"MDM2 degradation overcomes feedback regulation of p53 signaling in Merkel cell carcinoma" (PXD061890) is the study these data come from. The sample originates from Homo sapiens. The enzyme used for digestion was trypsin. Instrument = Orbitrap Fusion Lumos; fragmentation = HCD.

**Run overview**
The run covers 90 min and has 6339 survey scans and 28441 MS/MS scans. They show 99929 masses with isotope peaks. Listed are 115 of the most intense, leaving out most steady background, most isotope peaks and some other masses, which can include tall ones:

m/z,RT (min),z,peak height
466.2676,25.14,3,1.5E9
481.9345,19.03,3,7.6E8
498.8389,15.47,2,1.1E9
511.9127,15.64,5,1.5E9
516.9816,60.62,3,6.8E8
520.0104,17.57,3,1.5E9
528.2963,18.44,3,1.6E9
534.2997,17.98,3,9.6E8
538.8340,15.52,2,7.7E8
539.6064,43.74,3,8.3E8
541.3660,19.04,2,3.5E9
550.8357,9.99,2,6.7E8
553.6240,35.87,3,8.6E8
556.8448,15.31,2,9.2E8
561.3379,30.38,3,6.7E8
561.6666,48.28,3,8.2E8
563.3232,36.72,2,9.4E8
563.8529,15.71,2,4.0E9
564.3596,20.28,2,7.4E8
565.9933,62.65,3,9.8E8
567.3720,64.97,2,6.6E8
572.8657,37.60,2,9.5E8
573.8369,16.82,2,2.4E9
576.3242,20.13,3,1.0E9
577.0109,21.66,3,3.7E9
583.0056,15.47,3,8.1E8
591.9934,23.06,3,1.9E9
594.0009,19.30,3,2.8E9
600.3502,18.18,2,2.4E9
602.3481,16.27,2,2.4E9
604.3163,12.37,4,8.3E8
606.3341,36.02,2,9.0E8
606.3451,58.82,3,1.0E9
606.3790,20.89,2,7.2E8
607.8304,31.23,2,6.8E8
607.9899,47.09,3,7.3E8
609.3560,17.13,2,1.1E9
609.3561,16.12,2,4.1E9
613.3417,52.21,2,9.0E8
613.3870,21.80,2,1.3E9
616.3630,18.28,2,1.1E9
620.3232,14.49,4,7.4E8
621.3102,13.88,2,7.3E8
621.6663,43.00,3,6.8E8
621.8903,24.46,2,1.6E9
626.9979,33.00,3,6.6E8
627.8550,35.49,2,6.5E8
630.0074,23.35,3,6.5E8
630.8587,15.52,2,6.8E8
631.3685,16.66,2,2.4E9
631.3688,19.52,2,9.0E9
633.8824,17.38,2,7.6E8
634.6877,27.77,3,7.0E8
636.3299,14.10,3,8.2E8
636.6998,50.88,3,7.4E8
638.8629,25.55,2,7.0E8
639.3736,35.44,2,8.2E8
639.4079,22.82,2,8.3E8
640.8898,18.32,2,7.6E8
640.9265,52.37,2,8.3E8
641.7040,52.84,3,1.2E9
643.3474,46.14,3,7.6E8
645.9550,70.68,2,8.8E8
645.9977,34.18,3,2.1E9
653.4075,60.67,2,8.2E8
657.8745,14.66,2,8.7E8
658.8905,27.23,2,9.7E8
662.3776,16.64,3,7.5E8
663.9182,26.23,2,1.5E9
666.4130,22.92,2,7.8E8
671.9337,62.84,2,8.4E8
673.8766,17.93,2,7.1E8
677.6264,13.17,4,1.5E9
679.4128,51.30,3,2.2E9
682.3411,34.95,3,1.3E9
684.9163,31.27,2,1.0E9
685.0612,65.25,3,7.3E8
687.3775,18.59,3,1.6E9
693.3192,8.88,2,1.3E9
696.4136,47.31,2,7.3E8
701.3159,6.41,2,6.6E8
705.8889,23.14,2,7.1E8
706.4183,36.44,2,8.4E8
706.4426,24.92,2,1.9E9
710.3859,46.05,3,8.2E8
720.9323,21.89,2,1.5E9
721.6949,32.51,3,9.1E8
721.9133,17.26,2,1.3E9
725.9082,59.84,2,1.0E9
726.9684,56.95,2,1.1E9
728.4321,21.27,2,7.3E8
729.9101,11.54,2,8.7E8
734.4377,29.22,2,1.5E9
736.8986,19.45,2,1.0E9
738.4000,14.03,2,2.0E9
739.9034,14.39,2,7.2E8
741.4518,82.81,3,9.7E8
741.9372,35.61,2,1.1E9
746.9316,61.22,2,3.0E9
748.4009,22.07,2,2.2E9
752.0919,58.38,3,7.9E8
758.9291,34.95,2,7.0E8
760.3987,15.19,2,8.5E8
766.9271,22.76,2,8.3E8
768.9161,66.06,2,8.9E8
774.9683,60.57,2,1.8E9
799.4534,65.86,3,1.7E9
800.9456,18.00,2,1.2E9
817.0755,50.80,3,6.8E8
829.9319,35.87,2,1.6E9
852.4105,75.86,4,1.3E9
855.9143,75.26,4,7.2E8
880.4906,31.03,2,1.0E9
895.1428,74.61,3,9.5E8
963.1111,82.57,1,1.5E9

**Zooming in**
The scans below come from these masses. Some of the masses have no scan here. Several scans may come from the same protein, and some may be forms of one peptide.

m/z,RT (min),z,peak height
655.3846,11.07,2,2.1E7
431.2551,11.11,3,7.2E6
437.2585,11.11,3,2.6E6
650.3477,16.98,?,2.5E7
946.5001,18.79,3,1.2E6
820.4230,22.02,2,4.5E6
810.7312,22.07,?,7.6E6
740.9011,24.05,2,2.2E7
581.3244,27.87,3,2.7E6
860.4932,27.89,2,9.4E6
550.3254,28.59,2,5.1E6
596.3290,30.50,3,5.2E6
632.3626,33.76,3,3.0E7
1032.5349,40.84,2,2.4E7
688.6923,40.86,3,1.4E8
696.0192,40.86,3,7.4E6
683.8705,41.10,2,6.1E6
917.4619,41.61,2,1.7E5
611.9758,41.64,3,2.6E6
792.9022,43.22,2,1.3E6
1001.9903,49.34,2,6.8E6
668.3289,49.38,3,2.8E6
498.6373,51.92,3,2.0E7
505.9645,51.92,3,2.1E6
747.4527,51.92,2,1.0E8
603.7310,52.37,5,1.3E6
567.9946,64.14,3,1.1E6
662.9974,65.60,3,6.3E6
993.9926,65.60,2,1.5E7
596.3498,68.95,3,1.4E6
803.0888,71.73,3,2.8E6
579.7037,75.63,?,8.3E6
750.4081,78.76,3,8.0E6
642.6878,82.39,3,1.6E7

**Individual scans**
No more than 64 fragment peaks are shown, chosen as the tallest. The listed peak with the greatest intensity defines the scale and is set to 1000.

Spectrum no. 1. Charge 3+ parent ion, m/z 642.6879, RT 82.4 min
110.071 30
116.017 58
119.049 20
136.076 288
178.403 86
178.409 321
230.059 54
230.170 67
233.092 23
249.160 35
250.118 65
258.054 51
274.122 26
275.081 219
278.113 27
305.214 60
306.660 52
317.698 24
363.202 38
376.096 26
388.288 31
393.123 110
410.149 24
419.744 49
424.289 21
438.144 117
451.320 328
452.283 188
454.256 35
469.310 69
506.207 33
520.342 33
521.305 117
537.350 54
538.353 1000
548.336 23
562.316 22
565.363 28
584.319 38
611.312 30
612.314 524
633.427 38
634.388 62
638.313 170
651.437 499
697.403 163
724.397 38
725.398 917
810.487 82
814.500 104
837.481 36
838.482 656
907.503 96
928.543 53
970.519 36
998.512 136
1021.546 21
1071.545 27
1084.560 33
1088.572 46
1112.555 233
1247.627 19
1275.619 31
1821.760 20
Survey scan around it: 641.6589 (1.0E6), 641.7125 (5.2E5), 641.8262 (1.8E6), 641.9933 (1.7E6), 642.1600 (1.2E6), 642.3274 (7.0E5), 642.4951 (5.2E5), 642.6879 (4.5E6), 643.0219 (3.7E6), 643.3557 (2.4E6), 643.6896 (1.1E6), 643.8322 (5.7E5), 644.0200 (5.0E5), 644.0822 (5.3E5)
Annotated peaks: y1+ 451.320, y2+ 538.353, y3+ 651.437, y4+ 814.500, y5+ 928.543, y6+ 1088.572, b1+ 452.283, b2+ 612.314, b3+ 725.398, b4+ 838.482, b5+ 998.512, b6+ 1112.555, b7+ 1275.619, y2-H2O+ 520.342, y3-H2O+ 633.427, y6-NH3+ 1071.545, a1+ 424.289, a2+ 584.319, a3+ 697.403, a4+ 810.487, a5+ 970.519, a6+ 1084.560, a7+ 1247.627, internal NY-CO 250.118, internal C(+57.02)L 274.122, internal C(+57.02)N 275.081, internal NY 278.113, internal C(+57.02)NY 438.144, immonium Y 136.076, cleaved tag 305.214
Putative IDs: {"(+304.21)-FC(+57.02)LIC(+57.02)NYLSK(+304.21)": 0.99}
Source protein: Replication factor C subunit 5 (RFC5, P40937)

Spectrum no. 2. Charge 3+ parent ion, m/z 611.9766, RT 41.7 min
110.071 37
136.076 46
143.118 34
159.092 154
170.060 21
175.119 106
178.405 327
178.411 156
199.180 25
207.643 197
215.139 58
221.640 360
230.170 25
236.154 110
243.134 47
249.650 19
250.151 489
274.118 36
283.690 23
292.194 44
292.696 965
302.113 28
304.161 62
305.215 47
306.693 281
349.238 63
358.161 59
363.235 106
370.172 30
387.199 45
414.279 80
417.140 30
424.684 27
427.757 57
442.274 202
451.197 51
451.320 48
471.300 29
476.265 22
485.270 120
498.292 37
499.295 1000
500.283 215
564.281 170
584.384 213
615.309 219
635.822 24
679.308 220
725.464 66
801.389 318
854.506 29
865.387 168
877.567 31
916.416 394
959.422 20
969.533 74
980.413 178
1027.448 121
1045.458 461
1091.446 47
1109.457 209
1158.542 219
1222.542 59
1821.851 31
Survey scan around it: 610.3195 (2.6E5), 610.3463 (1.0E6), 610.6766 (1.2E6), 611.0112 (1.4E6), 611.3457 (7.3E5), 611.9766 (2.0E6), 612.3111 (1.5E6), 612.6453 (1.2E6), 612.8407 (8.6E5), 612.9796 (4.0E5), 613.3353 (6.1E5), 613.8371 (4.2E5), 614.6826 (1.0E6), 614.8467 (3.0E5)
Annotated peaks: y1+ 175.119, y2+ 304.161, y3+ 451.197, y4+ 564.281, y5+ 679.308, y6+ 865.387, y7+ 980.413, y8+ 1109.457, y9+ 1222.542, b1+ 442.274, b1++ 221.640, b2+ 499.295, b2++ 250.151, b3++ 306.693, b4+ 725.464, b4++ 363.235, b5+ 854.506, b5++ 427.757, b6+ 969.533, b6++ 485.270, b8++ 635.822, y3-CH4SO+ 387.199, y4-CH4SO+ 500.283, y5-CH4SO+ 615.309, y6-CH4SO+ 801.389, y6-NH3++ 424.684, y7-CH4SO+ 916.416, y8-CH4SO+ 1045.458, y8-H2O+ 1091.446, y9-CH4SO+ 1158.542, b6-H2O++ 476.265, a1+ 414.279, a2+ 471.300, a3+ 584.384, internal IE-CO 215.139, internal IE 243.134, internal DW-CO 274.118, internal DW 302.113, internal IED 358.161, internal DWD 417.140, immonium H 110.071, immonium W 159.092, cleaved tag 305.215
Putative IDs: {"(+304.21)-HGIIEDWDLM(+15.99)ER": 0.99}
Source protein: Actin-related protein 3B (ACTR3B, Q9P1U1)

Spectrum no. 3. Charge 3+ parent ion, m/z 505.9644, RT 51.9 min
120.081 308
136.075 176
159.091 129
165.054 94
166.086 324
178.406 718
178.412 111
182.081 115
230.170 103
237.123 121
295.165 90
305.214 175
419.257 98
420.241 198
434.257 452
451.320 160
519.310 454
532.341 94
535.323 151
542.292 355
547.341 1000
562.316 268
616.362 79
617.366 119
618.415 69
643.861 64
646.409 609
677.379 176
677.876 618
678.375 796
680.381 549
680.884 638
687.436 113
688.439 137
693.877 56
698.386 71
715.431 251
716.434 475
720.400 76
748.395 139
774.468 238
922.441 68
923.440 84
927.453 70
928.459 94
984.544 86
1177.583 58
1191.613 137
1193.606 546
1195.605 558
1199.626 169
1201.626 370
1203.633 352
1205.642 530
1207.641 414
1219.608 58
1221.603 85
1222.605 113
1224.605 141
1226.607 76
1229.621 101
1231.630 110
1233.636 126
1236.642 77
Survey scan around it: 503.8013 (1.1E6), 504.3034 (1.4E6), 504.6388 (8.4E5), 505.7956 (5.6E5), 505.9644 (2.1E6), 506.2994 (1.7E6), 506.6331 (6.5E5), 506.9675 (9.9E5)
Annotated peaks: none made
Putative IDs: none found

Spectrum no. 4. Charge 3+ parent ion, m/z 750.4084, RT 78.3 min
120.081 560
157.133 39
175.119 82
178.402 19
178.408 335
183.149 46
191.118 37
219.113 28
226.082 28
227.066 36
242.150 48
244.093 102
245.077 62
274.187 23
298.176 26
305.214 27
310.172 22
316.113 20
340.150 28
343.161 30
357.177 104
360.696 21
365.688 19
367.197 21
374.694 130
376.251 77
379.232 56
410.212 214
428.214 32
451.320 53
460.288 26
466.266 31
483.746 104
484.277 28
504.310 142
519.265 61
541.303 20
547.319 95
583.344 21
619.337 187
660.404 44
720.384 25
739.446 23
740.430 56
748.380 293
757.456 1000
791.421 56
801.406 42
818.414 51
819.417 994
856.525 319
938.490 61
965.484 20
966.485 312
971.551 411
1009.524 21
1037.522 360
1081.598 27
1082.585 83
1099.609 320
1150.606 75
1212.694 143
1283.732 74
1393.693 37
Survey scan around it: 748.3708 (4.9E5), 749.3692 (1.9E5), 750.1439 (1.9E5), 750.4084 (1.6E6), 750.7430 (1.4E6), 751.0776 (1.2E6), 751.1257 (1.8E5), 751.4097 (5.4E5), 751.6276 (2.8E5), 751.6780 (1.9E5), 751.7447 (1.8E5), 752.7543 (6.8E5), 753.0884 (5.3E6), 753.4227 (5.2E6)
Annotated peaks: y1+ 175.119, y2+ 274.187, y4+ 460.288, y5+ 547.319, y6+ 660.404, y7+ 757.456, y7++ 379.232, y8+ 856.525, y9+ 971.551, y10+ 1099.609, y11+ 1212.694, y12+ 1283.732, b1+ 376.251, b2+ 504.310, b3+ 619.337, b4+ 748.380, b5+ 819.417, b6+ 966.485, b7+ 1037.522, b8+ 1150.606, b10+ 1393.693, y7-H2O+ 739.446, y7-NH3+ 740.430, y10-H2O+ 1081.598, y10-NH3+ 1082.585, y10-H2O++ 541.303, b5-H2O+ 801.406, a4+ 720.384, a5+ 791.421, a6+ 938.490, a7+ 1009.524, internal AF-CO 191.118, internal AF 219.113, internal DE-H2O 227.066, internal LQ 242.150, internal QD 244.093, internal DE 245.077, internal PLS 298.176, internal DEA 316.113, internal QDV 343.161, internal LQD 357.177, internal ALQD 428.214, internal PLSSV 484.277, internal PLSSVV 583.344, immonium F 120.081, cleaved tag 305.214
Putative IDs: {"(+304.21)-AQDEAFALQDVPLSSVVR": 0.99}
Source protein: Large ribosomal subunit protein uL11m (MRPL11, Q9Y3B7)

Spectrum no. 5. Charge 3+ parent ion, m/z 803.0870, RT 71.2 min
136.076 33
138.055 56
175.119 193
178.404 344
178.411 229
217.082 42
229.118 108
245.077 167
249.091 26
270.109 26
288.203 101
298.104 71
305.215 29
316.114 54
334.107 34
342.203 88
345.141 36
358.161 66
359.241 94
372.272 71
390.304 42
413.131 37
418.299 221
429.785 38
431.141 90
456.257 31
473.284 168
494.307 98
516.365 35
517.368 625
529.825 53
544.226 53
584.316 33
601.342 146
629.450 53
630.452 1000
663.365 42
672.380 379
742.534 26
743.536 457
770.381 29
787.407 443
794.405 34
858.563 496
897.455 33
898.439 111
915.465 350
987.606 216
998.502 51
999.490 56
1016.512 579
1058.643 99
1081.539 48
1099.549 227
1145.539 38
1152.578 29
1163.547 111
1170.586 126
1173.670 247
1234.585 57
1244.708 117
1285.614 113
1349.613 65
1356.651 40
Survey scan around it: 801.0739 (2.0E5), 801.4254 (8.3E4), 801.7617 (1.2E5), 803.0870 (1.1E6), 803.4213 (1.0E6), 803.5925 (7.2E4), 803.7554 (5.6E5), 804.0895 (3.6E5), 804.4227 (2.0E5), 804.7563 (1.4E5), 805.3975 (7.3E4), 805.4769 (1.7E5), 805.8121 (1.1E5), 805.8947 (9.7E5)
Annotated peaks: y1+ 175.119, y2+ 288.203, y3+ 359.241, y4+ 473.284, y5+ 601.342, y6+ 672.380, y7+ 787.407, y8+ 915.465, y9+ 1016.512, y10+ 1163.547, y11+ 1234.585, y12+ 1349.613, b1+ 418.299, b2+ 517.368, b3+ 630.452, b4+ 743.536, b5+ 858.563, b6+ 987.606, b7+ 1058.643, b8+ 1173.670, b9+ 1244.708, y4-NH3+ 456.257, y5-NH3+ 584.316, y7-NH3+ 770.381, y8-H2O+ 897.455, y8-NH3+ 898.439, y9-H2O+ 998.502, y9-NH3+ 999.490, y10-CH4SO+ 1099.549, y10-H2O+ 1145.539, y11-CH4SO+ 1170.586, y12-CH4SO+ 1285.614, y13-CH4SO+ 1356.651, a1+ 390.304, internal DE-CO 217.082, internal LD 229.118, internal DE 245.077, internal M(+15.99)T 249.091, internal DEA-H2O 298.104, internal DEA 316.114, internal DAM(+15.99) 334.107, internal ILD 342.203, internal TQD 345.141, internal LDE 358.161, internal DEAD 431.141, cleaved tag 305.215
Putative IDs: {"(+304.21)-LVILDEADAM(+15.99)TQDAQNALR": 0.99}
Source protein: Replication factor C subunit 5 (RFC5, P40937)

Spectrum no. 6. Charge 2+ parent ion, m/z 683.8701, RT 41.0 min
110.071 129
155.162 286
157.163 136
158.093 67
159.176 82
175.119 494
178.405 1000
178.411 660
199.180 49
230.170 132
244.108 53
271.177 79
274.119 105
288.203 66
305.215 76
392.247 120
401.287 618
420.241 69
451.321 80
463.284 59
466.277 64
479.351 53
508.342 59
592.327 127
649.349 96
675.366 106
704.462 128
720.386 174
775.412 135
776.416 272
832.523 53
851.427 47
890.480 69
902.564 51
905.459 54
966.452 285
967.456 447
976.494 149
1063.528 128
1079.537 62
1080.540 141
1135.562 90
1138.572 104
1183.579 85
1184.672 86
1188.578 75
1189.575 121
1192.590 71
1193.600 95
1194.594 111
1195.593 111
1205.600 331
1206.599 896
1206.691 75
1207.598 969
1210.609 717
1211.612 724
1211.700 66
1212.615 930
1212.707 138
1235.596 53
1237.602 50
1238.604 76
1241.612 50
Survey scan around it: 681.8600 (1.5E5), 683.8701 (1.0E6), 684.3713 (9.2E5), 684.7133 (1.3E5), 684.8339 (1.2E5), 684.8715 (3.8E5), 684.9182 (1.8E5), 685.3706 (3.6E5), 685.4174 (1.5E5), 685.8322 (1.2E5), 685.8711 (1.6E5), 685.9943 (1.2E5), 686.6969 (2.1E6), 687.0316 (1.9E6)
Annotated peaks: y1+ 175.119, y2+ 288.203, y3+ 401.287, y7+ 775.412, b1+ 392.247, b2+ 463.284, b3+ 592.327, b4+ 649.349, b5+ 720.386, b6+ 851.427, b7+ 966.452, b8+ 1079.537, y1-NH3+ 158.093, y2-NH3+ 271.177, cleaved tag 305.215
Putative IDs: {"(+304.21)-SAEGAMDLLR": 0.99}
Source protein: Transcription elongation factor A protein 2 (TCEA2, Q15560)

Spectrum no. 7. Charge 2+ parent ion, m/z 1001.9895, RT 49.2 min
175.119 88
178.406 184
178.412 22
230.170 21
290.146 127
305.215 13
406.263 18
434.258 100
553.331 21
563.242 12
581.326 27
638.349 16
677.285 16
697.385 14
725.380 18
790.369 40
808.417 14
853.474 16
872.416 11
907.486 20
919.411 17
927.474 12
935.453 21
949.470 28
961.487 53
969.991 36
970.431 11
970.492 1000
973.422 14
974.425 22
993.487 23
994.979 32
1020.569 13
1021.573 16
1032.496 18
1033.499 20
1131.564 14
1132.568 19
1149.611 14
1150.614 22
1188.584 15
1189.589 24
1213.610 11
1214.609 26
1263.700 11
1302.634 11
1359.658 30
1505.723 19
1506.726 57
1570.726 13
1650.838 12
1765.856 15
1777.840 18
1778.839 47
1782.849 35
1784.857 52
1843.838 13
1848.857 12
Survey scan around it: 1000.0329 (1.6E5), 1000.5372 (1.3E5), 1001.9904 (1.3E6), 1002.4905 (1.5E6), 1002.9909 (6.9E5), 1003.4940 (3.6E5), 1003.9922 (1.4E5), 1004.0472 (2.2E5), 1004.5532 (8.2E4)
Annotated peaks: y1+ 175.119, y2+ 290.146, y5+ 563.242, y6+ 677.285, y7+ 790.369, y8+ 919.411, y9+ 1032.496, y10+ 1131.564, b1+ 434.258, b2+ 581.326, b3+ 638.349, b4+ 725.380, b5+ 872.416, b8+ 1213.610, y11-CH4SO+ 1214.609, y14-CH4SO+ 1505.723, b5-CH4SO+ 808.417, b6-CH4SO+ 907.486, b7-CH4SO+ 1020.569, b8-CH4SO+ 1149.611, a1+ 406.263, a2+ 553.331, a4+ 697.385, parent-CH4SO++ 969.991, cleaved tag 305.215, b7-CH4SO+ iso1 1021.573, y9+ iso1 1033.499, y10+ iso1 1132.568
Putative IDs: {"(+304.21)-EFGSM(+15.99)VLELNASDDR": 0.99}
Source protein: Replication factor C subunit 5 (RFC5, P40937)

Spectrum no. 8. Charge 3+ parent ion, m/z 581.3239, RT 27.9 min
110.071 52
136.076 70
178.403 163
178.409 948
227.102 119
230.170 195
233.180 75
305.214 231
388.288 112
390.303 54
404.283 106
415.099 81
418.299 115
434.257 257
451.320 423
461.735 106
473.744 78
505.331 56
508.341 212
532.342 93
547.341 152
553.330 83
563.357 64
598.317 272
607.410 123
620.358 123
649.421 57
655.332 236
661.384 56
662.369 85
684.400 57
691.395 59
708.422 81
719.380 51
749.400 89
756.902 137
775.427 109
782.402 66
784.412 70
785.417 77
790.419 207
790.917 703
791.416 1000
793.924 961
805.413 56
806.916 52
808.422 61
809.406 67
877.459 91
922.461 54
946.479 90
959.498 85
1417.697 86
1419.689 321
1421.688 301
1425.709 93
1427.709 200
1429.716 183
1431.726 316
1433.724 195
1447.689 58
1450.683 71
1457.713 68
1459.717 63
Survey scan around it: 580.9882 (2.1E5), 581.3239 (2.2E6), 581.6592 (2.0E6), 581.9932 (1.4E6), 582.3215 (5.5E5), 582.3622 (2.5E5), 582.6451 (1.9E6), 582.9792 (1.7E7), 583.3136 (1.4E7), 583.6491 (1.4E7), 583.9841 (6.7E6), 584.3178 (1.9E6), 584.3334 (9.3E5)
Annotated peaks: y1+ 451.320, y5+ 959.498, y7++ 598.317, b1+ 418.299, b2+ 547.341, b3+ 684.400, y3-H2O+ 691.395, a1+ 390.303, immonium H 110.071, cleaved tag 305.214
Putative IDs: {"(+304.21)-LEHVVEEEK(+304.21) with a sodium ion in place of a proton (+21.982 Da) (unlocalised)": 0.40, "(+304.21)-ELDQRTEDK(+304.21)": 0.20}
The evidence is split between these peptides.
Source protein: Replication factor C subunit 5 (RFC5, P40937), if the peptide is right

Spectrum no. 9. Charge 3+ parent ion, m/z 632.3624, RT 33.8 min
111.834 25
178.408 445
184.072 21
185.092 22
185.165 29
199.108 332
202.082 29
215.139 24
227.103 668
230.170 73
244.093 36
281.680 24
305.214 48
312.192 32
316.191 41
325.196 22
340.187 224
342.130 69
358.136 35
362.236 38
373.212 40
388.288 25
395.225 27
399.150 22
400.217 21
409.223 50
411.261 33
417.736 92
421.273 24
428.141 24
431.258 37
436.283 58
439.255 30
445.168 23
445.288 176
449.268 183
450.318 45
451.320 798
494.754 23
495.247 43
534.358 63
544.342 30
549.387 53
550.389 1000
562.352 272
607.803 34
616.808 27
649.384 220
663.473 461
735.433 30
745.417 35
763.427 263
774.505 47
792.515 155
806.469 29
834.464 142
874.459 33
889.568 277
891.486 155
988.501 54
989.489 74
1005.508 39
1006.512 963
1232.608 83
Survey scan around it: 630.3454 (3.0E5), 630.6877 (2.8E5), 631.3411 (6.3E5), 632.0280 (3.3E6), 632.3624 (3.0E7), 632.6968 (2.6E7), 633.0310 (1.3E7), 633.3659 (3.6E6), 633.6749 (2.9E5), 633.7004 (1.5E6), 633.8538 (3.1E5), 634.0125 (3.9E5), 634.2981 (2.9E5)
Annotated peaks: y1+ 451.320, y2+ 550.389, y3+ 663.473, y4+ 792.515, y5+ 889.568, y5++ 445.288, b1+ 362.236, b2+ 449.268, b3+ 562.352, b4+ 649.384, b5+ 763.427, b6+ 834.464, b7+ 891.486, b8+ 1006.512, b10+ 1232.608, y4-H2O+ 774.505, y5-H2O++ 436.283, b2-H2O+ 431.258, b3-H2O+ 544.342, b5-H2O+ 745.417, b7-NH3+ 874.459, b8-H2O+ 988.501, b8-NH3+ 989.489, a2+ 421.273, a3+ 534.358, a5+ 735.433, a6+ 806.469, internal SN-H2O 184.072, internal PE-CO 199.108, internal SN 202.082, internal PE 227.103, internal AGD 244.093, internal PEI 340.187, internal DPE 342.130, internal NAGD 358.136, internal GDPE 399.150, internal PEIV 439.255, cleaved tag 305.214
Putative IDs: {"(+304.21)-GSLSNAGDPEIVK(+304.21)": 0.99}
Source protein: Nardilysin (NRDC, O43847)

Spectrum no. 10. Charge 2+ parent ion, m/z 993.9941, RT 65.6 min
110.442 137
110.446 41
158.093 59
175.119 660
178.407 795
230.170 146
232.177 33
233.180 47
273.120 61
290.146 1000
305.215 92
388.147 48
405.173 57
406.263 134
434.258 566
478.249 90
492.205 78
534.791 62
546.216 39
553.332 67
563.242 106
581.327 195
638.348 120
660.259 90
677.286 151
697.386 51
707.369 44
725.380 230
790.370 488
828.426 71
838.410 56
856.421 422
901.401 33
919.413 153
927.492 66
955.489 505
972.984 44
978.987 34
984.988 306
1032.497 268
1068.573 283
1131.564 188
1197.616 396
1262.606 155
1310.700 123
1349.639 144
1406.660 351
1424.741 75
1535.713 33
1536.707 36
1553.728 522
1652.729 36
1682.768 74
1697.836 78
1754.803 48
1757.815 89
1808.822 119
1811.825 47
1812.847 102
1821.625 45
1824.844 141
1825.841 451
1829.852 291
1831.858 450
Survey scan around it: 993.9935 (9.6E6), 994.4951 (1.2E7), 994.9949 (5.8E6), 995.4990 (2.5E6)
Relative to scan 7, this peptide measures about 15.99 Da lighter. Shared peaks include that scan's y1+, y2+, y5+, y6+, y7+, y8+, y9+ and y10+. Shifted by that mass: scan 7's b5+ to 856.421, b8+ to 1197.616.
Annotated peaks: y1+ 175.119, y2+ 290.146, y3+ 405.173, y4+ 492.205, y5+ 563.242, y6+ 677.286, y7+ 790.370, y8+ 919.413, y9+ 1032.497, y10+ 1131.564, y11+ 1262.606, y12+ 1349.639, y13+ 1406.660, y14+ 1553.728, b1+ 434.258, b2+ 581.327, b3+ 638.348, b4+ 725.380, b5+ 856.421, b6+ 955.489, b7+ 1068.573, b8+ 1197.616, b9+ 1310.700, b10+ 1424.741, b13+ 1697.836, y1-NH3+ 158.093, y2-NH3+ 273.120, y3-NH3+ 388.147, y5-NH3+ 546.216, y6-NH3+ 660.259, y8-H2O+ 901.401, y14-H2O+ 1535.713, y14-NH3+ 1536.707, b4-H2O+ 707.369, b5-H2O+ 838.410, a1+ 406.263, a2+ 553.332, a4+ 697.386, a5+ 828.426, a6+ 927.492, parent-H2O++ 984.988, cleaved tag 305.215
Putative IDs: {"(+304.21)-EFGSMVLELNASDDR": 0.99}
Source protein: Replication factor C subunit 5 (RFC5, P40937)

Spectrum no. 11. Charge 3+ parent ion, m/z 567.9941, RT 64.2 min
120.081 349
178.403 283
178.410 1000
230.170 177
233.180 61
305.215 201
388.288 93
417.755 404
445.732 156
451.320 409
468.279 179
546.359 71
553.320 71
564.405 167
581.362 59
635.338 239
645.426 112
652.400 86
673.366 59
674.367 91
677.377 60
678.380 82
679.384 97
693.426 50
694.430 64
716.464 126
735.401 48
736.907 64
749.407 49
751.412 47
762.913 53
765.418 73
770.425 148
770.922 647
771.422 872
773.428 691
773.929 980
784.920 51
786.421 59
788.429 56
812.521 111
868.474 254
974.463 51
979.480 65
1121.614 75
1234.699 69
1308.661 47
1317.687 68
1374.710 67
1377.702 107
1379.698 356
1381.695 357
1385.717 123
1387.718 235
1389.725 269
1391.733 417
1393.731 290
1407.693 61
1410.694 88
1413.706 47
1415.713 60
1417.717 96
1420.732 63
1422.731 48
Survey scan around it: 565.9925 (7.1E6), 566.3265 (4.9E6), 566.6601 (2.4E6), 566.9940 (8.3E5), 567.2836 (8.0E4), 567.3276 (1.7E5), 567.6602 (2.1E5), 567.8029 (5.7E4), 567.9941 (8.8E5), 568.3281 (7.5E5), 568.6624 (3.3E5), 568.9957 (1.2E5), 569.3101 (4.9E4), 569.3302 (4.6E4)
Annotated peaks: y1+ 451.320, y2+ 564.405, y4+ 812.521, y7+ 1121.614, y8+ 1234.699, b1+ 468.279, b2+ 581.362, b3+ 652.400, immonium F 120.081, cleaved tag 305.215
Putative IDs: {"(+304.21)-YIATDFTLK(+304.21) with a sodium ion in place of a proton (+21.982 Da); the site is not settled": 0.40}
Source protein: Nardilysin (NRDC, O43847), if the peptide is right

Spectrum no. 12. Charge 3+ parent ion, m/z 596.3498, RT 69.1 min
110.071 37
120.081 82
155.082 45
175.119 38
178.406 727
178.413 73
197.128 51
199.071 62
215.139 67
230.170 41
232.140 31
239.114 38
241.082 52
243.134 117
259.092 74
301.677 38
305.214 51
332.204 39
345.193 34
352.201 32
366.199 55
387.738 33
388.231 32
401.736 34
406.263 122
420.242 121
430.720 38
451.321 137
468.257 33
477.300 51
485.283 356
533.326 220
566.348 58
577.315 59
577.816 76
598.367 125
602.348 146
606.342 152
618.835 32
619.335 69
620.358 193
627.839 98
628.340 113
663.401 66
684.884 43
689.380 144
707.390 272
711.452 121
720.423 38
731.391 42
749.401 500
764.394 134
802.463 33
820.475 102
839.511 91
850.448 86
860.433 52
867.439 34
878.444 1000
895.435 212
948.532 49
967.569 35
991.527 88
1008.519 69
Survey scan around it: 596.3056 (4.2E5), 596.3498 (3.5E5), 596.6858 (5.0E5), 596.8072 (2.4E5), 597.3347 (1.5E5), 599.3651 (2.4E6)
Annotated peaks: y1+ 175.119, y2+ 232.140, y4+ 388.231, y5+ 485.283, y6+ 598.367, y7+ 711.452, y8+ 839.511, y9+ 967.569, b1+ 406.263, b2+ 477.300, b3+ 606.342, b4+ 707.390, b5+ 820.475, b6+ 948.532, y5-NH3+ 468.257, b4-H2O+ 689.380, b5-H2O+ 802.463, cleaved tag 305.214
Putative IDs: {"(+304.21)-TAETLQQLLPGVGR": 0.99}
Source protein: Adenine DNA glycosylase (MUTYH, Q9UIF7)

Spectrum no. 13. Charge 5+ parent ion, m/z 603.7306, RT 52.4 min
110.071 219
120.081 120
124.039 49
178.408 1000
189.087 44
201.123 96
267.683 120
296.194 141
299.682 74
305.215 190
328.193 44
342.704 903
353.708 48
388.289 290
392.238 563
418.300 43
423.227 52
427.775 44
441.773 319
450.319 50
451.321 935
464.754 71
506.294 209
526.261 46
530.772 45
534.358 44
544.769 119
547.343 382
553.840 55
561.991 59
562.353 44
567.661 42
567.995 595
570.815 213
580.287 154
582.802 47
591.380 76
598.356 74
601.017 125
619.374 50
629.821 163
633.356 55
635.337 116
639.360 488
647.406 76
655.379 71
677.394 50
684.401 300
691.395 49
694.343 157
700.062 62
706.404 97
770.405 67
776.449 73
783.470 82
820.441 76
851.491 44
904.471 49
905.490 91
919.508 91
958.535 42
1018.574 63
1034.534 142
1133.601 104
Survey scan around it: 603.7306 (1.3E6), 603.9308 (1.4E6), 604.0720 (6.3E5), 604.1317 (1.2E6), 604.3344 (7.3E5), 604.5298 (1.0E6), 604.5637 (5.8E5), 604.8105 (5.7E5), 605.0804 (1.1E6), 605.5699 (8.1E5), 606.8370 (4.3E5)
Annotated peaks: y1+ 451.321, y2+ 598.356, y2++ 299.682, y3+ 655.379, y3++ 328.193, y4+ 770.405, b1+ 418.300, b2+ 547.343, b3+ 684.401, b3++ 342.704, b4+ 783.470, b4++ 392.238, b5++ 441.773, b6++ 506.294, b7++ 570.815, b8++ 635.337, b9++ 851.491, b9+++ 567.995, b10+++ 601.017, b11++ 958.535, b11+++ 639.360, y2-CH4SO+ 534.358, y2-CH4SO++ 267.683, y3-CH4SO+ 591.380, y3-CH4SO++ 296.194, y4-CH4SO+ 706.404, internal IS 201.123, internal EK(+304.21) 562.353, internal K(+304.21)VD 647.406, internal EEK(+304.21) 691.395, internal EK(+304.21)VD 776.449, internal EEEK(+304.21) 820.441, immonium H 110.071, cleaved tag 305.215
Putative IDs: {"(+304.21)-LEHVVEEEK(+304.21)VDISEDGM(+15.99)K(+304.21)": 0.99}
Source protein: Replication factor C subunit 5 (RFC5, P40937)

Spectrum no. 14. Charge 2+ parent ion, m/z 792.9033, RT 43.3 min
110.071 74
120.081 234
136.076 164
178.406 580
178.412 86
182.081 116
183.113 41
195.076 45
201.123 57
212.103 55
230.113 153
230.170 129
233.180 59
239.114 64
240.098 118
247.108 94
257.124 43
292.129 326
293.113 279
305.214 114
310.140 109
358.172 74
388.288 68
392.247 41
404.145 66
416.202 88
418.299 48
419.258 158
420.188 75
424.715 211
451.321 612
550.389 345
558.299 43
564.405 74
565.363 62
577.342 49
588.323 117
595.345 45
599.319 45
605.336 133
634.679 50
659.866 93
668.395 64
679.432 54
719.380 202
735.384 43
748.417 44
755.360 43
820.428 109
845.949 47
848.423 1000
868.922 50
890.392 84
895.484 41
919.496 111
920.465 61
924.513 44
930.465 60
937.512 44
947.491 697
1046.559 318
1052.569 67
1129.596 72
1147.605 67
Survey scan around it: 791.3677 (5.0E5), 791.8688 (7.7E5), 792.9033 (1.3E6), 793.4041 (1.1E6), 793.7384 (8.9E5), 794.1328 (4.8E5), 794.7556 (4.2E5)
Annotated peaks: y1+ 182.081, y2+ 310.140, b1+ 419.258, b2+ 605.336, b3+ 719.380, b4+ 848.423, b5+ 947.491, b6+ 1046.559, b7+ 1147.605, y2-H2O+ 292.129, y2-NH3+ 293.113, y3-H2O+ 420.188, b5-NH3+ 930.465, b7-H2O+ 1129.596, a2+ 577.342, a4+ 820.428, a5+ 919.496, internal TQQ 358.172, immonium Y 136.076, cleaved tag 305.214
Putative IDs: {"(+304.21)-NWNEVVTQQY": 0.99}
Source protein: Nardilysin (NRDC, O43847)

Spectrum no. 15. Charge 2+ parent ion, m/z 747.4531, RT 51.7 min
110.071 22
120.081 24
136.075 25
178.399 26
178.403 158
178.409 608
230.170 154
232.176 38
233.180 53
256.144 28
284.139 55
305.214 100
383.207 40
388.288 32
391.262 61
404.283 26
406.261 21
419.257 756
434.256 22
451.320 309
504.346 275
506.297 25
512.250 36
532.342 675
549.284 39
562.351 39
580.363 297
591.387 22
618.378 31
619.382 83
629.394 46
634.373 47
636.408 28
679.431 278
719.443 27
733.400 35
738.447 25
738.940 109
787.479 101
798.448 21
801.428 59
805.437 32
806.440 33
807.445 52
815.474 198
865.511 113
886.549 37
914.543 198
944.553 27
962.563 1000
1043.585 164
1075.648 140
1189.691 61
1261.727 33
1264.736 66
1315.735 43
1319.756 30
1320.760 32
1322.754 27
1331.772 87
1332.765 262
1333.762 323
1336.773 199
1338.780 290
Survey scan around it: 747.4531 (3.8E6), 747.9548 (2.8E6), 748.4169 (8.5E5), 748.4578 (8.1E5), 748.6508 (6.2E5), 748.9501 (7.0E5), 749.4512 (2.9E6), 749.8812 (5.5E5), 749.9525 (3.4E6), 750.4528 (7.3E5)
Annotated peaks: y1+ 451.320, y2+ 580.363, y3+ 679.431, y4+ 865.511, y5+ 962.563, y6+ 1075.648, b1+ 419.257, b2+ 532.342, b3+ 629.394, b4+ 815.474, b5+ 914.543, b6+ 1043.585, y2-H2O+ 562.351, y5-H2O+ 944.553, b4-NH3+ 798.448, a1+ 391.262, a2+ 504.346, a4+ 787.479, a5+ 886.549, parent-H2O++ 738.447, parent-NH3++ 738.940, internal PW-CO 256.144, internal PW 284.139, internal PWV 383.207, internal PWVE 512.250, cleaved tag 305.214
Putative IDs: {"(+304.21)-NLPWVEK(+304.21)": 0.99}
Source protein: Replication factor C subunit 5 (RFC5, P40937)

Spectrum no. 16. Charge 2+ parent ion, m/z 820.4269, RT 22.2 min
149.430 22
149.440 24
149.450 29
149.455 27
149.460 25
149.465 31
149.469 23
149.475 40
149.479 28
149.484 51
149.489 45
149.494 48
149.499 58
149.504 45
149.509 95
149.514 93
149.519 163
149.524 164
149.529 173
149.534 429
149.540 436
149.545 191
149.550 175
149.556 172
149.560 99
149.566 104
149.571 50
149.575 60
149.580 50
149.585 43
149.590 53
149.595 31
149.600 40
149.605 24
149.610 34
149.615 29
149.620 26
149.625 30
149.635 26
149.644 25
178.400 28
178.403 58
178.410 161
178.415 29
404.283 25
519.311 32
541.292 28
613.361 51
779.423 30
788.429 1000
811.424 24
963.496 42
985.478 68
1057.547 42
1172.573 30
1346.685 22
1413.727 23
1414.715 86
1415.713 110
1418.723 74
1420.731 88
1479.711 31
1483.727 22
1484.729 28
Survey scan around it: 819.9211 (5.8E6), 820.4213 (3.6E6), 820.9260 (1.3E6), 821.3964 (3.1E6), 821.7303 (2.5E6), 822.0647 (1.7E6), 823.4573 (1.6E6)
Annotated peaks: none made
Putative IDs: no reliable match

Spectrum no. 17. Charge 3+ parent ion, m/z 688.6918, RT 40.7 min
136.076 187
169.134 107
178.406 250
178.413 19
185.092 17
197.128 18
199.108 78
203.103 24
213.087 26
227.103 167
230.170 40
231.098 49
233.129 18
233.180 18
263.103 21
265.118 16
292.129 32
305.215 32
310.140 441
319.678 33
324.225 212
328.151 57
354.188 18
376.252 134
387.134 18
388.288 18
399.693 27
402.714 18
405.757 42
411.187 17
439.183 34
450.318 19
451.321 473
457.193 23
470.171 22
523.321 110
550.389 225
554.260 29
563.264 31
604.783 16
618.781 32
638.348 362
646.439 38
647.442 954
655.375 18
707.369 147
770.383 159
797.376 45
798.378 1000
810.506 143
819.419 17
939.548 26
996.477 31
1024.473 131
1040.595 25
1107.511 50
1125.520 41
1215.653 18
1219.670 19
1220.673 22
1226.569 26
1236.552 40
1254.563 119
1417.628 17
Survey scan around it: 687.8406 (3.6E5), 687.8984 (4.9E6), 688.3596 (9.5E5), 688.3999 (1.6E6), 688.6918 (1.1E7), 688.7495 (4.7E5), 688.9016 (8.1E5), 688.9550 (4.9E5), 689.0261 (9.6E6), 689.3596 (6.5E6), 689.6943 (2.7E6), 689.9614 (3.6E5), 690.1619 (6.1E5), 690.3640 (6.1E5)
Annotated peaks: y1+ 451.321, y2+ 550.389, y3+ 647.442, y3++ 324.225, y4+ 810.506, y4++ 405.757, y5+ 939.548, y6+ 1040.595, b1+ 376.252, b2+ 523.321, b3+ 638.348, b4+ 798.378, b6+ 1024.473, b7+ 1125.520, b8+ 1254.563, b9+ 1417.628, b7-H2O+ 1107.511, b8-H2O+ 1236.552, a4+ 770.383, a6+ 996.477, a8+ 1226.569, internal PV-CO 169.134, internal PV 197.128, internal PE-CO 199.108, internal ET-CO 203.103, internal ET-H2O 213.087, internal PE 227.103, internal ET 231.098, internal FD 263.103, internal PET-H2O 310.140, internal PET 328.151, internal C(+57.02)PE 387.134, internal PETE 457.193, immonium Y 136.076, cleaved tag 305.215
Putative IDs: {"(+304.21)-AFDC(+57.02)PETEYPVK(+304.21)": 0.99}
Source protein: Nardilysin (NRDC, O43847)

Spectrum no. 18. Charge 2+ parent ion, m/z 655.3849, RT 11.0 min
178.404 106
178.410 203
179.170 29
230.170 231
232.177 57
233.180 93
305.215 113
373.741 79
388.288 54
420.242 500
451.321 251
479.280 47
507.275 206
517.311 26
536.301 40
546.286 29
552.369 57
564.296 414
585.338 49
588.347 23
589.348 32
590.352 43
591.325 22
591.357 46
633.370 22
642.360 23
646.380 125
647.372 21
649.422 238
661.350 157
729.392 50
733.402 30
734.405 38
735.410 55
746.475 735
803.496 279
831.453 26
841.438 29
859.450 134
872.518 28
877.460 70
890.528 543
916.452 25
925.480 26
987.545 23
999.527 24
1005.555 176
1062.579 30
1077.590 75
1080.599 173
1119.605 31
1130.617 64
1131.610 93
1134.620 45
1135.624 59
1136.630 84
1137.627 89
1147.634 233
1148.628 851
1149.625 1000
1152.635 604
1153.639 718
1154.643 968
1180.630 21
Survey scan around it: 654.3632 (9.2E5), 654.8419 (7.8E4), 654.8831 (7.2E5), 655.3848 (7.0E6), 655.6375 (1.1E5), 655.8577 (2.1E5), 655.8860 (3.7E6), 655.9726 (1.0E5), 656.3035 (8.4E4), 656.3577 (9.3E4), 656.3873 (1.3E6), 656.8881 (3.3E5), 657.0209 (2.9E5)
Annotated peaks: y1+ 451.321, y2+ 552.369, y3+ 649.422, y4+ 746.475, y4++ 373.741, y5+ 803.496, y6+ 890.528, b1+ 420.242, b2+ 507.275, b3+ 564.296, b4+ 661.350, b6+ 859.450, y6-H2O+ 872.518, b3-H2O+ 546.286, b6-H2O+ 841.438, a2+ 479.280, a3+ 536.301, a6+ 831.453, parent-H2O++ 646.380, cleaved tag 305.215
Putative IDs: {"(+304.21)-DSGPPTK(+304.21)": 0.99}
Source protein: Nuclear ubiquitous casein and cyclin-dependent kinase substrate 1 (NUCKS1, Q9H1E3)

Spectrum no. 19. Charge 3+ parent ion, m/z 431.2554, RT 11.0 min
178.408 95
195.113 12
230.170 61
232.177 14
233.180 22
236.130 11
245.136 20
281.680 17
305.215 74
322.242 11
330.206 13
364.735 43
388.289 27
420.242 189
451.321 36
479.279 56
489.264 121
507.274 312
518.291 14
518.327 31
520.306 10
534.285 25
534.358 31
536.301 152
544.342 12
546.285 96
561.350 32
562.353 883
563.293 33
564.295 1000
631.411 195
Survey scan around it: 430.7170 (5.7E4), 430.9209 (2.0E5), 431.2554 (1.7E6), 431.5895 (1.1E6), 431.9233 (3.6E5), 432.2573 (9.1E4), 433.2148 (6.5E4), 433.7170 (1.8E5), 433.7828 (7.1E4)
Compared with scan 18, the neutral mass is about 18.01 Da lighter. Recurring here: scan 18's b1+, b2+, b3+ and y1+. Moved by the same mass, divided by the ion's charge: that scan's y2+ to 534.358, y3+ to 631.411, y4++ to 364.735.
Annotated peaks: y1+ 451.321, y2+ 534.358, y3+ 631.411, y4++ 364.735, b1+ 420.242, b2+ 507.274, b3+ 564.295, b2-H2O+ 489.264, b3-H2O+ 546.285, a2+ 479.279, a3+ 536.301, internal PP 195.113, cleaved tag 305.215
Putative IDs: {"(+304.21)-DSGPPT(-18.01)K(+304.21)": 0.90}
Source protein: Nuclear ubiquitous casein and cyclin-dependent kinase substrate 1 (NUCKS1, Q9H1E3)

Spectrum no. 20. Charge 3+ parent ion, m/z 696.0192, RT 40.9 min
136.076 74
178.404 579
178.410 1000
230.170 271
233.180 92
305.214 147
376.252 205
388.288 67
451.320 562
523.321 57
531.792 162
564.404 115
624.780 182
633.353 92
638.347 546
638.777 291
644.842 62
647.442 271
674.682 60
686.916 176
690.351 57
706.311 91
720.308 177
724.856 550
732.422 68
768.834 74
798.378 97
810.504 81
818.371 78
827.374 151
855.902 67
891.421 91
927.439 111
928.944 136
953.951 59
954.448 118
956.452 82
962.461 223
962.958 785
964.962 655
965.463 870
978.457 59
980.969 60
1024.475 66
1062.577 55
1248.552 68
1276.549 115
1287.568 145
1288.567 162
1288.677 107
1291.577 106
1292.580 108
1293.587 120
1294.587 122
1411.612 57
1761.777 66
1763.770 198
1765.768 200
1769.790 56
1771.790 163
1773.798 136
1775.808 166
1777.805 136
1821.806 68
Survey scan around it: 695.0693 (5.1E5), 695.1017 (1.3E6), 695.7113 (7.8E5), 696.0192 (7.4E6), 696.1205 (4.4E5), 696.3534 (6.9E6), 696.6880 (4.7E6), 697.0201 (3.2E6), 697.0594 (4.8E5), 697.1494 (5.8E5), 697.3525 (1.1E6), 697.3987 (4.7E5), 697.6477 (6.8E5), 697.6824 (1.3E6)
Compared with scan 17, the neutral mass is about 21.98 Da heavier. The peaks in common include scan 17's b1+, b2+, b3+, b4+, b6+, y1+, y3+ and y4+. Shifted by that mass: scan 17's b8+ to 1276.549, y6+ to 1062.577.
Annotated peaks: y1+ 451.320, y3+ 647.442, y4+ 810.504, y6+ 1062.577, y6++ 531.792, y8+ 1288.677, y8++ 644.842, y9++ 724.856, y11++ 855.902, b1+ 376.252, b2+ 523.321, b3+ 638.347, b4+ 798.378, b6+ 1024.475, b8+ 1276.549, a8+ 1248.552, immonium Y 136.076, cleaved tag 305.214
Putative IDs: {"(+304.21)-AFDC(+57.02)PETEYPVK(+304.21) with a sodium ion in place of a proton (+21.982 Da); the site is not settled": 0.90}
Source protein: Nardilysin (NRDC, O43847)

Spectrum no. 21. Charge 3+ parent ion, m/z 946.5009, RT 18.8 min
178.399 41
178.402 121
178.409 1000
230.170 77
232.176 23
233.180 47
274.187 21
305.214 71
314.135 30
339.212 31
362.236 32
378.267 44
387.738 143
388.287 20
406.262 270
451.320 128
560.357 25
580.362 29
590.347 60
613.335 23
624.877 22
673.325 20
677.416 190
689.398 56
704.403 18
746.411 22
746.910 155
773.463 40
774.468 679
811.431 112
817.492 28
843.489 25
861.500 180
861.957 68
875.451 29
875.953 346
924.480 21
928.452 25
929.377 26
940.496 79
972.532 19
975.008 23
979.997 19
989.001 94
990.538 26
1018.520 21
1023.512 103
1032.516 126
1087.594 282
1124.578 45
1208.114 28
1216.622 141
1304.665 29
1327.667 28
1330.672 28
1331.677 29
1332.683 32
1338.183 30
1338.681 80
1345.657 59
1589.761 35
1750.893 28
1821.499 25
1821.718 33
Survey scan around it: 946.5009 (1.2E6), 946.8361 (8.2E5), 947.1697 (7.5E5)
Annotated peaks: y1+ 451.320, y2+ 580.362, y3+ 677.416, y3++ 339.212, y4+ 774.468, y4++ 387.738, y5+ 861.500, y6+ 990.538, y7+ 1087.594, y11+ 1589.761, y14++ 1124.578, b1+ 406.262, b3+ 590.347, b5++ 560.357, b6++ 624.877, b7++ 689.398, b8++ 746.910, b9++ 811.431, b10+ 1750.893, b10++ 875.953, b11++ 924.480, b12++ 989.001, b13++ 1032.516, y5-H2O+ 843.489, y6-H2O+ 972.532, y9-H2O+ 1327.667, y16-NH3++ 1208.114, b12-H2O++ 979.997, b13-H2O++ 1023.512, a1+ 378.267, parent-H2O+++ 940.496, internal PES 314.135, cleaved tag 305.214
Putative IDs: {"(+304.21)-TPSPK(+304.21)EEDEEPESPPEK(+304.21)": 0.99}
Source protein: Nuclear ubiquitous casein and cyclin-dependent kinase substrate 1 (NUCKS1, Q9H1E3)

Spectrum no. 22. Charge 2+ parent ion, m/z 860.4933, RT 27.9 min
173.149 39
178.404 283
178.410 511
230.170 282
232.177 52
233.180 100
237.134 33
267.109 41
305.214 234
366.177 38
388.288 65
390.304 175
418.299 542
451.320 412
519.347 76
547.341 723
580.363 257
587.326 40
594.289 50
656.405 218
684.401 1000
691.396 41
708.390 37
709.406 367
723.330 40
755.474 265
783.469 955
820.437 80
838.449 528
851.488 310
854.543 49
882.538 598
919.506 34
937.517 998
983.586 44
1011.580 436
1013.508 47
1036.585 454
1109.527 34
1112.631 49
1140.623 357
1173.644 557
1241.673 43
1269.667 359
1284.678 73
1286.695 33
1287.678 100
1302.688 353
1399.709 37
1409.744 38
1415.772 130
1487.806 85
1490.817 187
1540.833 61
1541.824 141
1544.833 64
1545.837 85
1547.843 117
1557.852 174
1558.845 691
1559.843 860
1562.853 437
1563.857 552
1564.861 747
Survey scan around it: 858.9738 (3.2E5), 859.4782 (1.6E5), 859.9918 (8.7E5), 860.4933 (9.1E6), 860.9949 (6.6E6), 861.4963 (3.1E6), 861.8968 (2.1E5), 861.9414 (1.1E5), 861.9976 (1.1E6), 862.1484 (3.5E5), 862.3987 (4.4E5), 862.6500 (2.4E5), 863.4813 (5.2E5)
Compared with scan 13, the neutral mass is about 1294.64 Da lighter. Shared peaks include that scan's b1+, b2+, b3+, b4+ and y1+.
Annotated peaks: y1+ 451.320, y2+ 580.363, y3+ 709.406, y4+ 838.449, y5+ 937.517, y6+ 1036.585, y7+ 1173.644, y7++ 587.326, y8+ 1302.688, b1+ 418.299, b2+ 547.341, b3+ 684.401, b4+ 783.469, b5+ 882.538, b6+ 1011.580, b7+ 1140.623, b8+ 1269.667, y3-H2O+ 691.396, y4-H2O+ 820.437, y5-H2O+ 919.506, y8-H2O+ 1284.678, a1+ 390.304, a2+ 519.347, a3+ 656.405, a4+ 755.474, a5+ 854.543, a6+ 983.586, a7+ 1112.631, a8+ 1241.673, parent-H2O++ 851.488, internal HV 237.134, internal EH 267.109, internal EHV 366.177, cleaved tag 305.214
Putative IDs: {"(+304.21)-LEHVVEEEK(+304.21)": 0.99}
Source protein: Replication factor C subunit 5 (RFC5, P40937)

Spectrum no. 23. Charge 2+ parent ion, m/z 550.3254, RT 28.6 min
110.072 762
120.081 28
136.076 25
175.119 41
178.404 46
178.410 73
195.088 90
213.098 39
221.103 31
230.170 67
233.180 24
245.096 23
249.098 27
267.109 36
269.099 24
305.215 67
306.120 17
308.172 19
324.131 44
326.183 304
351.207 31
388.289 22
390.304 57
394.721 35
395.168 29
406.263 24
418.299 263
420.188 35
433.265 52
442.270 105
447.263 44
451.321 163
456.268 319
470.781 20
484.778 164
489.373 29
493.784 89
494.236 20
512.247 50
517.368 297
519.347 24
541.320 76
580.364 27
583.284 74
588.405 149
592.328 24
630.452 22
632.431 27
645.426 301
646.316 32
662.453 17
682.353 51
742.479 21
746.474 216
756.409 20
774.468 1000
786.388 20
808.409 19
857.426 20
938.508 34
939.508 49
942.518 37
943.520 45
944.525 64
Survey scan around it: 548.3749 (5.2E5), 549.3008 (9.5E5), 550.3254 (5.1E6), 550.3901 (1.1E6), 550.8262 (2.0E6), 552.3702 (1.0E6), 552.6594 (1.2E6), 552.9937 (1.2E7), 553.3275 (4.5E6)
Annotated peaks: y3+ 326.183, y5+ 512.247, y6+ 583.284, y7+ 682.353, b1+ 418.299, b2+ 517.368, b3+ 588.405, b4+ 645.426, b5+ 774.468, b6++ 456.268, b7++ 484.778, y3-H2O+ 308.172, y5-H2O+ 494.236, b6-H2O++ 447.263, a1+ 390.304, a2+ 489.373, a5+ 746.474, parent-H2O++ 541.320, internal HG 195.088, internal EH-H2O 249.098, internal EH 267.109, internal GEH-H2O 306.120, internal GEH 324.131, internal AGEH 395.168, immonium H 110.072, cleaved tag 305.215
Putative IDs: {"(+304.21)-LVAGEHGL": 0.99}
Source protein: Nardilysin (NRDC, O43847)

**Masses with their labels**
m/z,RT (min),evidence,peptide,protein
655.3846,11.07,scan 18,(+304.21)-DSGPPTK(+304.21),NUCKS1
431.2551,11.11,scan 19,(+304.21)-DSGPPT(-18.01)K(+304.21),NUCKS1
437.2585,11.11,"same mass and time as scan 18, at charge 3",(+304.21)-DSGPPTK(+304.21),NUCKS1
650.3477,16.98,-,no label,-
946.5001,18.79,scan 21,(+304.21)-TPSPK(+304.21)EEDEEPESPPEK(+304.21),NUCKS1
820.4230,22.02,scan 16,no label,-
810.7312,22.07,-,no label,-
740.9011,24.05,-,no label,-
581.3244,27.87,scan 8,(+304.21)-LEHVVEEEK(+304.21) + a sodium ion in place of a proton (+21.982 Da) (site open) (only a guess),"RFC5, if the peptide is right"
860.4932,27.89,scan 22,(+304.21)-LEHVVEEEK(+304.21),RFC5
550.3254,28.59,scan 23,(+304.21)-LVAGEHGL,NRDC
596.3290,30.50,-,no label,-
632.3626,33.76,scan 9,(+304.21)-GSLSNAGDPEIVK(+304.21),NRDC
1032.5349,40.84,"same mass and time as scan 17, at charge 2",(+304.21)-AFDC(+57.02)PETEYPVK(+304.21),NRDC
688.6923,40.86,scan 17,(+304.21)-AFDC(+57.02)PETEYPVK(+304.21),NRDC
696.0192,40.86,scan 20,"(+304.21)-AFDC(+57.02)PETEYPVK(+304.21), carrying a sodium ion in place of a proton (+21.982 Da) at an undetermined site",NRDC
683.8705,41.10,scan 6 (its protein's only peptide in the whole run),(+304.21)-SAEGAMDLLR,TCEA2 (rests on one peptide)
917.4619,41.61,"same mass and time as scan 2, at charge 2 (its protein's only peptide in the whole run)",(+304.21)-HGIIEDWDLM(+15.99)ER,ACTR3B (rests on one peptide)
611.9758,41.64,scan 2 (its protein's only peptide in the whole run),(+304.21)-HGIIEDWDLM(+15.99)ER,ACTR3B (rests on one peptide)
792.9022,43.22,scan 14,(+304.21)-NWNEVVTQQY,NRDC
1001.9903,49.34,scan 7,(+304.21)-EFGSM(+15.99)VLELNASDDR,RFC5
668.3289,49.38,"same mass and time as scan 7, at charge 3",(+304.21)-EFGSM(+15.99)VLELNASDDR,RFC5
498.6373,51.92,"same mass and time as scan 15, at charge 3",(+304.21)-NLPWVEK(+304.21),RFC5
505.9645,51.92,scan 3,no label,-
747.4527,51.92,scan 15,(+304.21)-NLPWVEK(+304.21),RFC5
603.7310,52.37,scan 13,(+304.21)-LEHVVEEEK(+304.21)VDISEDGM(+15.99)K(+304.21),RFC5
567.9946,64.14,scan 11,"(+304.21)-YIATDFTLK(+304.21), carrying a sodium ion in place of a proton (+21.982 Da) at an undetermined site (only a guess)","NRDC, if the peptide is right"
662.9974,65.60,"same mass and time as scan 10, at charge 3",(+304.21)-EFGSMVLELNASDDR,RFC5
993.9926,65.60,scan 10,(+304.21)-EFGSMVLELNASDDR,RFC5
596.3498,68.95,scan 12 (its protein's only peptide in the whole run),(+304.21)-TAETLQQLLPGVGR,MUTYH (rests on one peptide)
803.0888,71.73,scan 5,(+304.21)-LVILDEADAM(+15.99)TQDAQNALR,RFC5
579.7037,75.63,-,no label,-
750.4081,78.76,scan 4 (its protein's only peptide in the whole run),(+304.21)-AQDEAFALQDVPLSSVVR,MRPL11 (rests on one peptide)
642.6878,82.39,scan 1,(+304.21)-FC(+57.02)LIC(+57.02)NYLSK(+304.21),RFC5

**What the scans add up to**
- Scans 1, 5, 7, 10, 13, 15 and 22: 6 peptides of Replication factor C subunit 5 (RFC5, P40937). These scans cover residues 19-25, 82-96, 121-139, 151-160 and 186-203 of its 340 residues. Scan 8 may belong here too.
- Scans 9, 14, 17, 20 and 23: 4 peptides of Nardilysin (NRDC, O43847). These scans cover residues 93-105, 671-682, 752-759 and 1039-1048 of its 1151 residues. Scan 11 may belong here too.
- Scans 18, 19 and 21: 2 peptides of Nuclear ubiquitous casein and cyclin-dependent kinase substrate 1 (NUCKS1, Q9H1E3). These scans cover residues 29-35 and 202-218 of its 243 residues.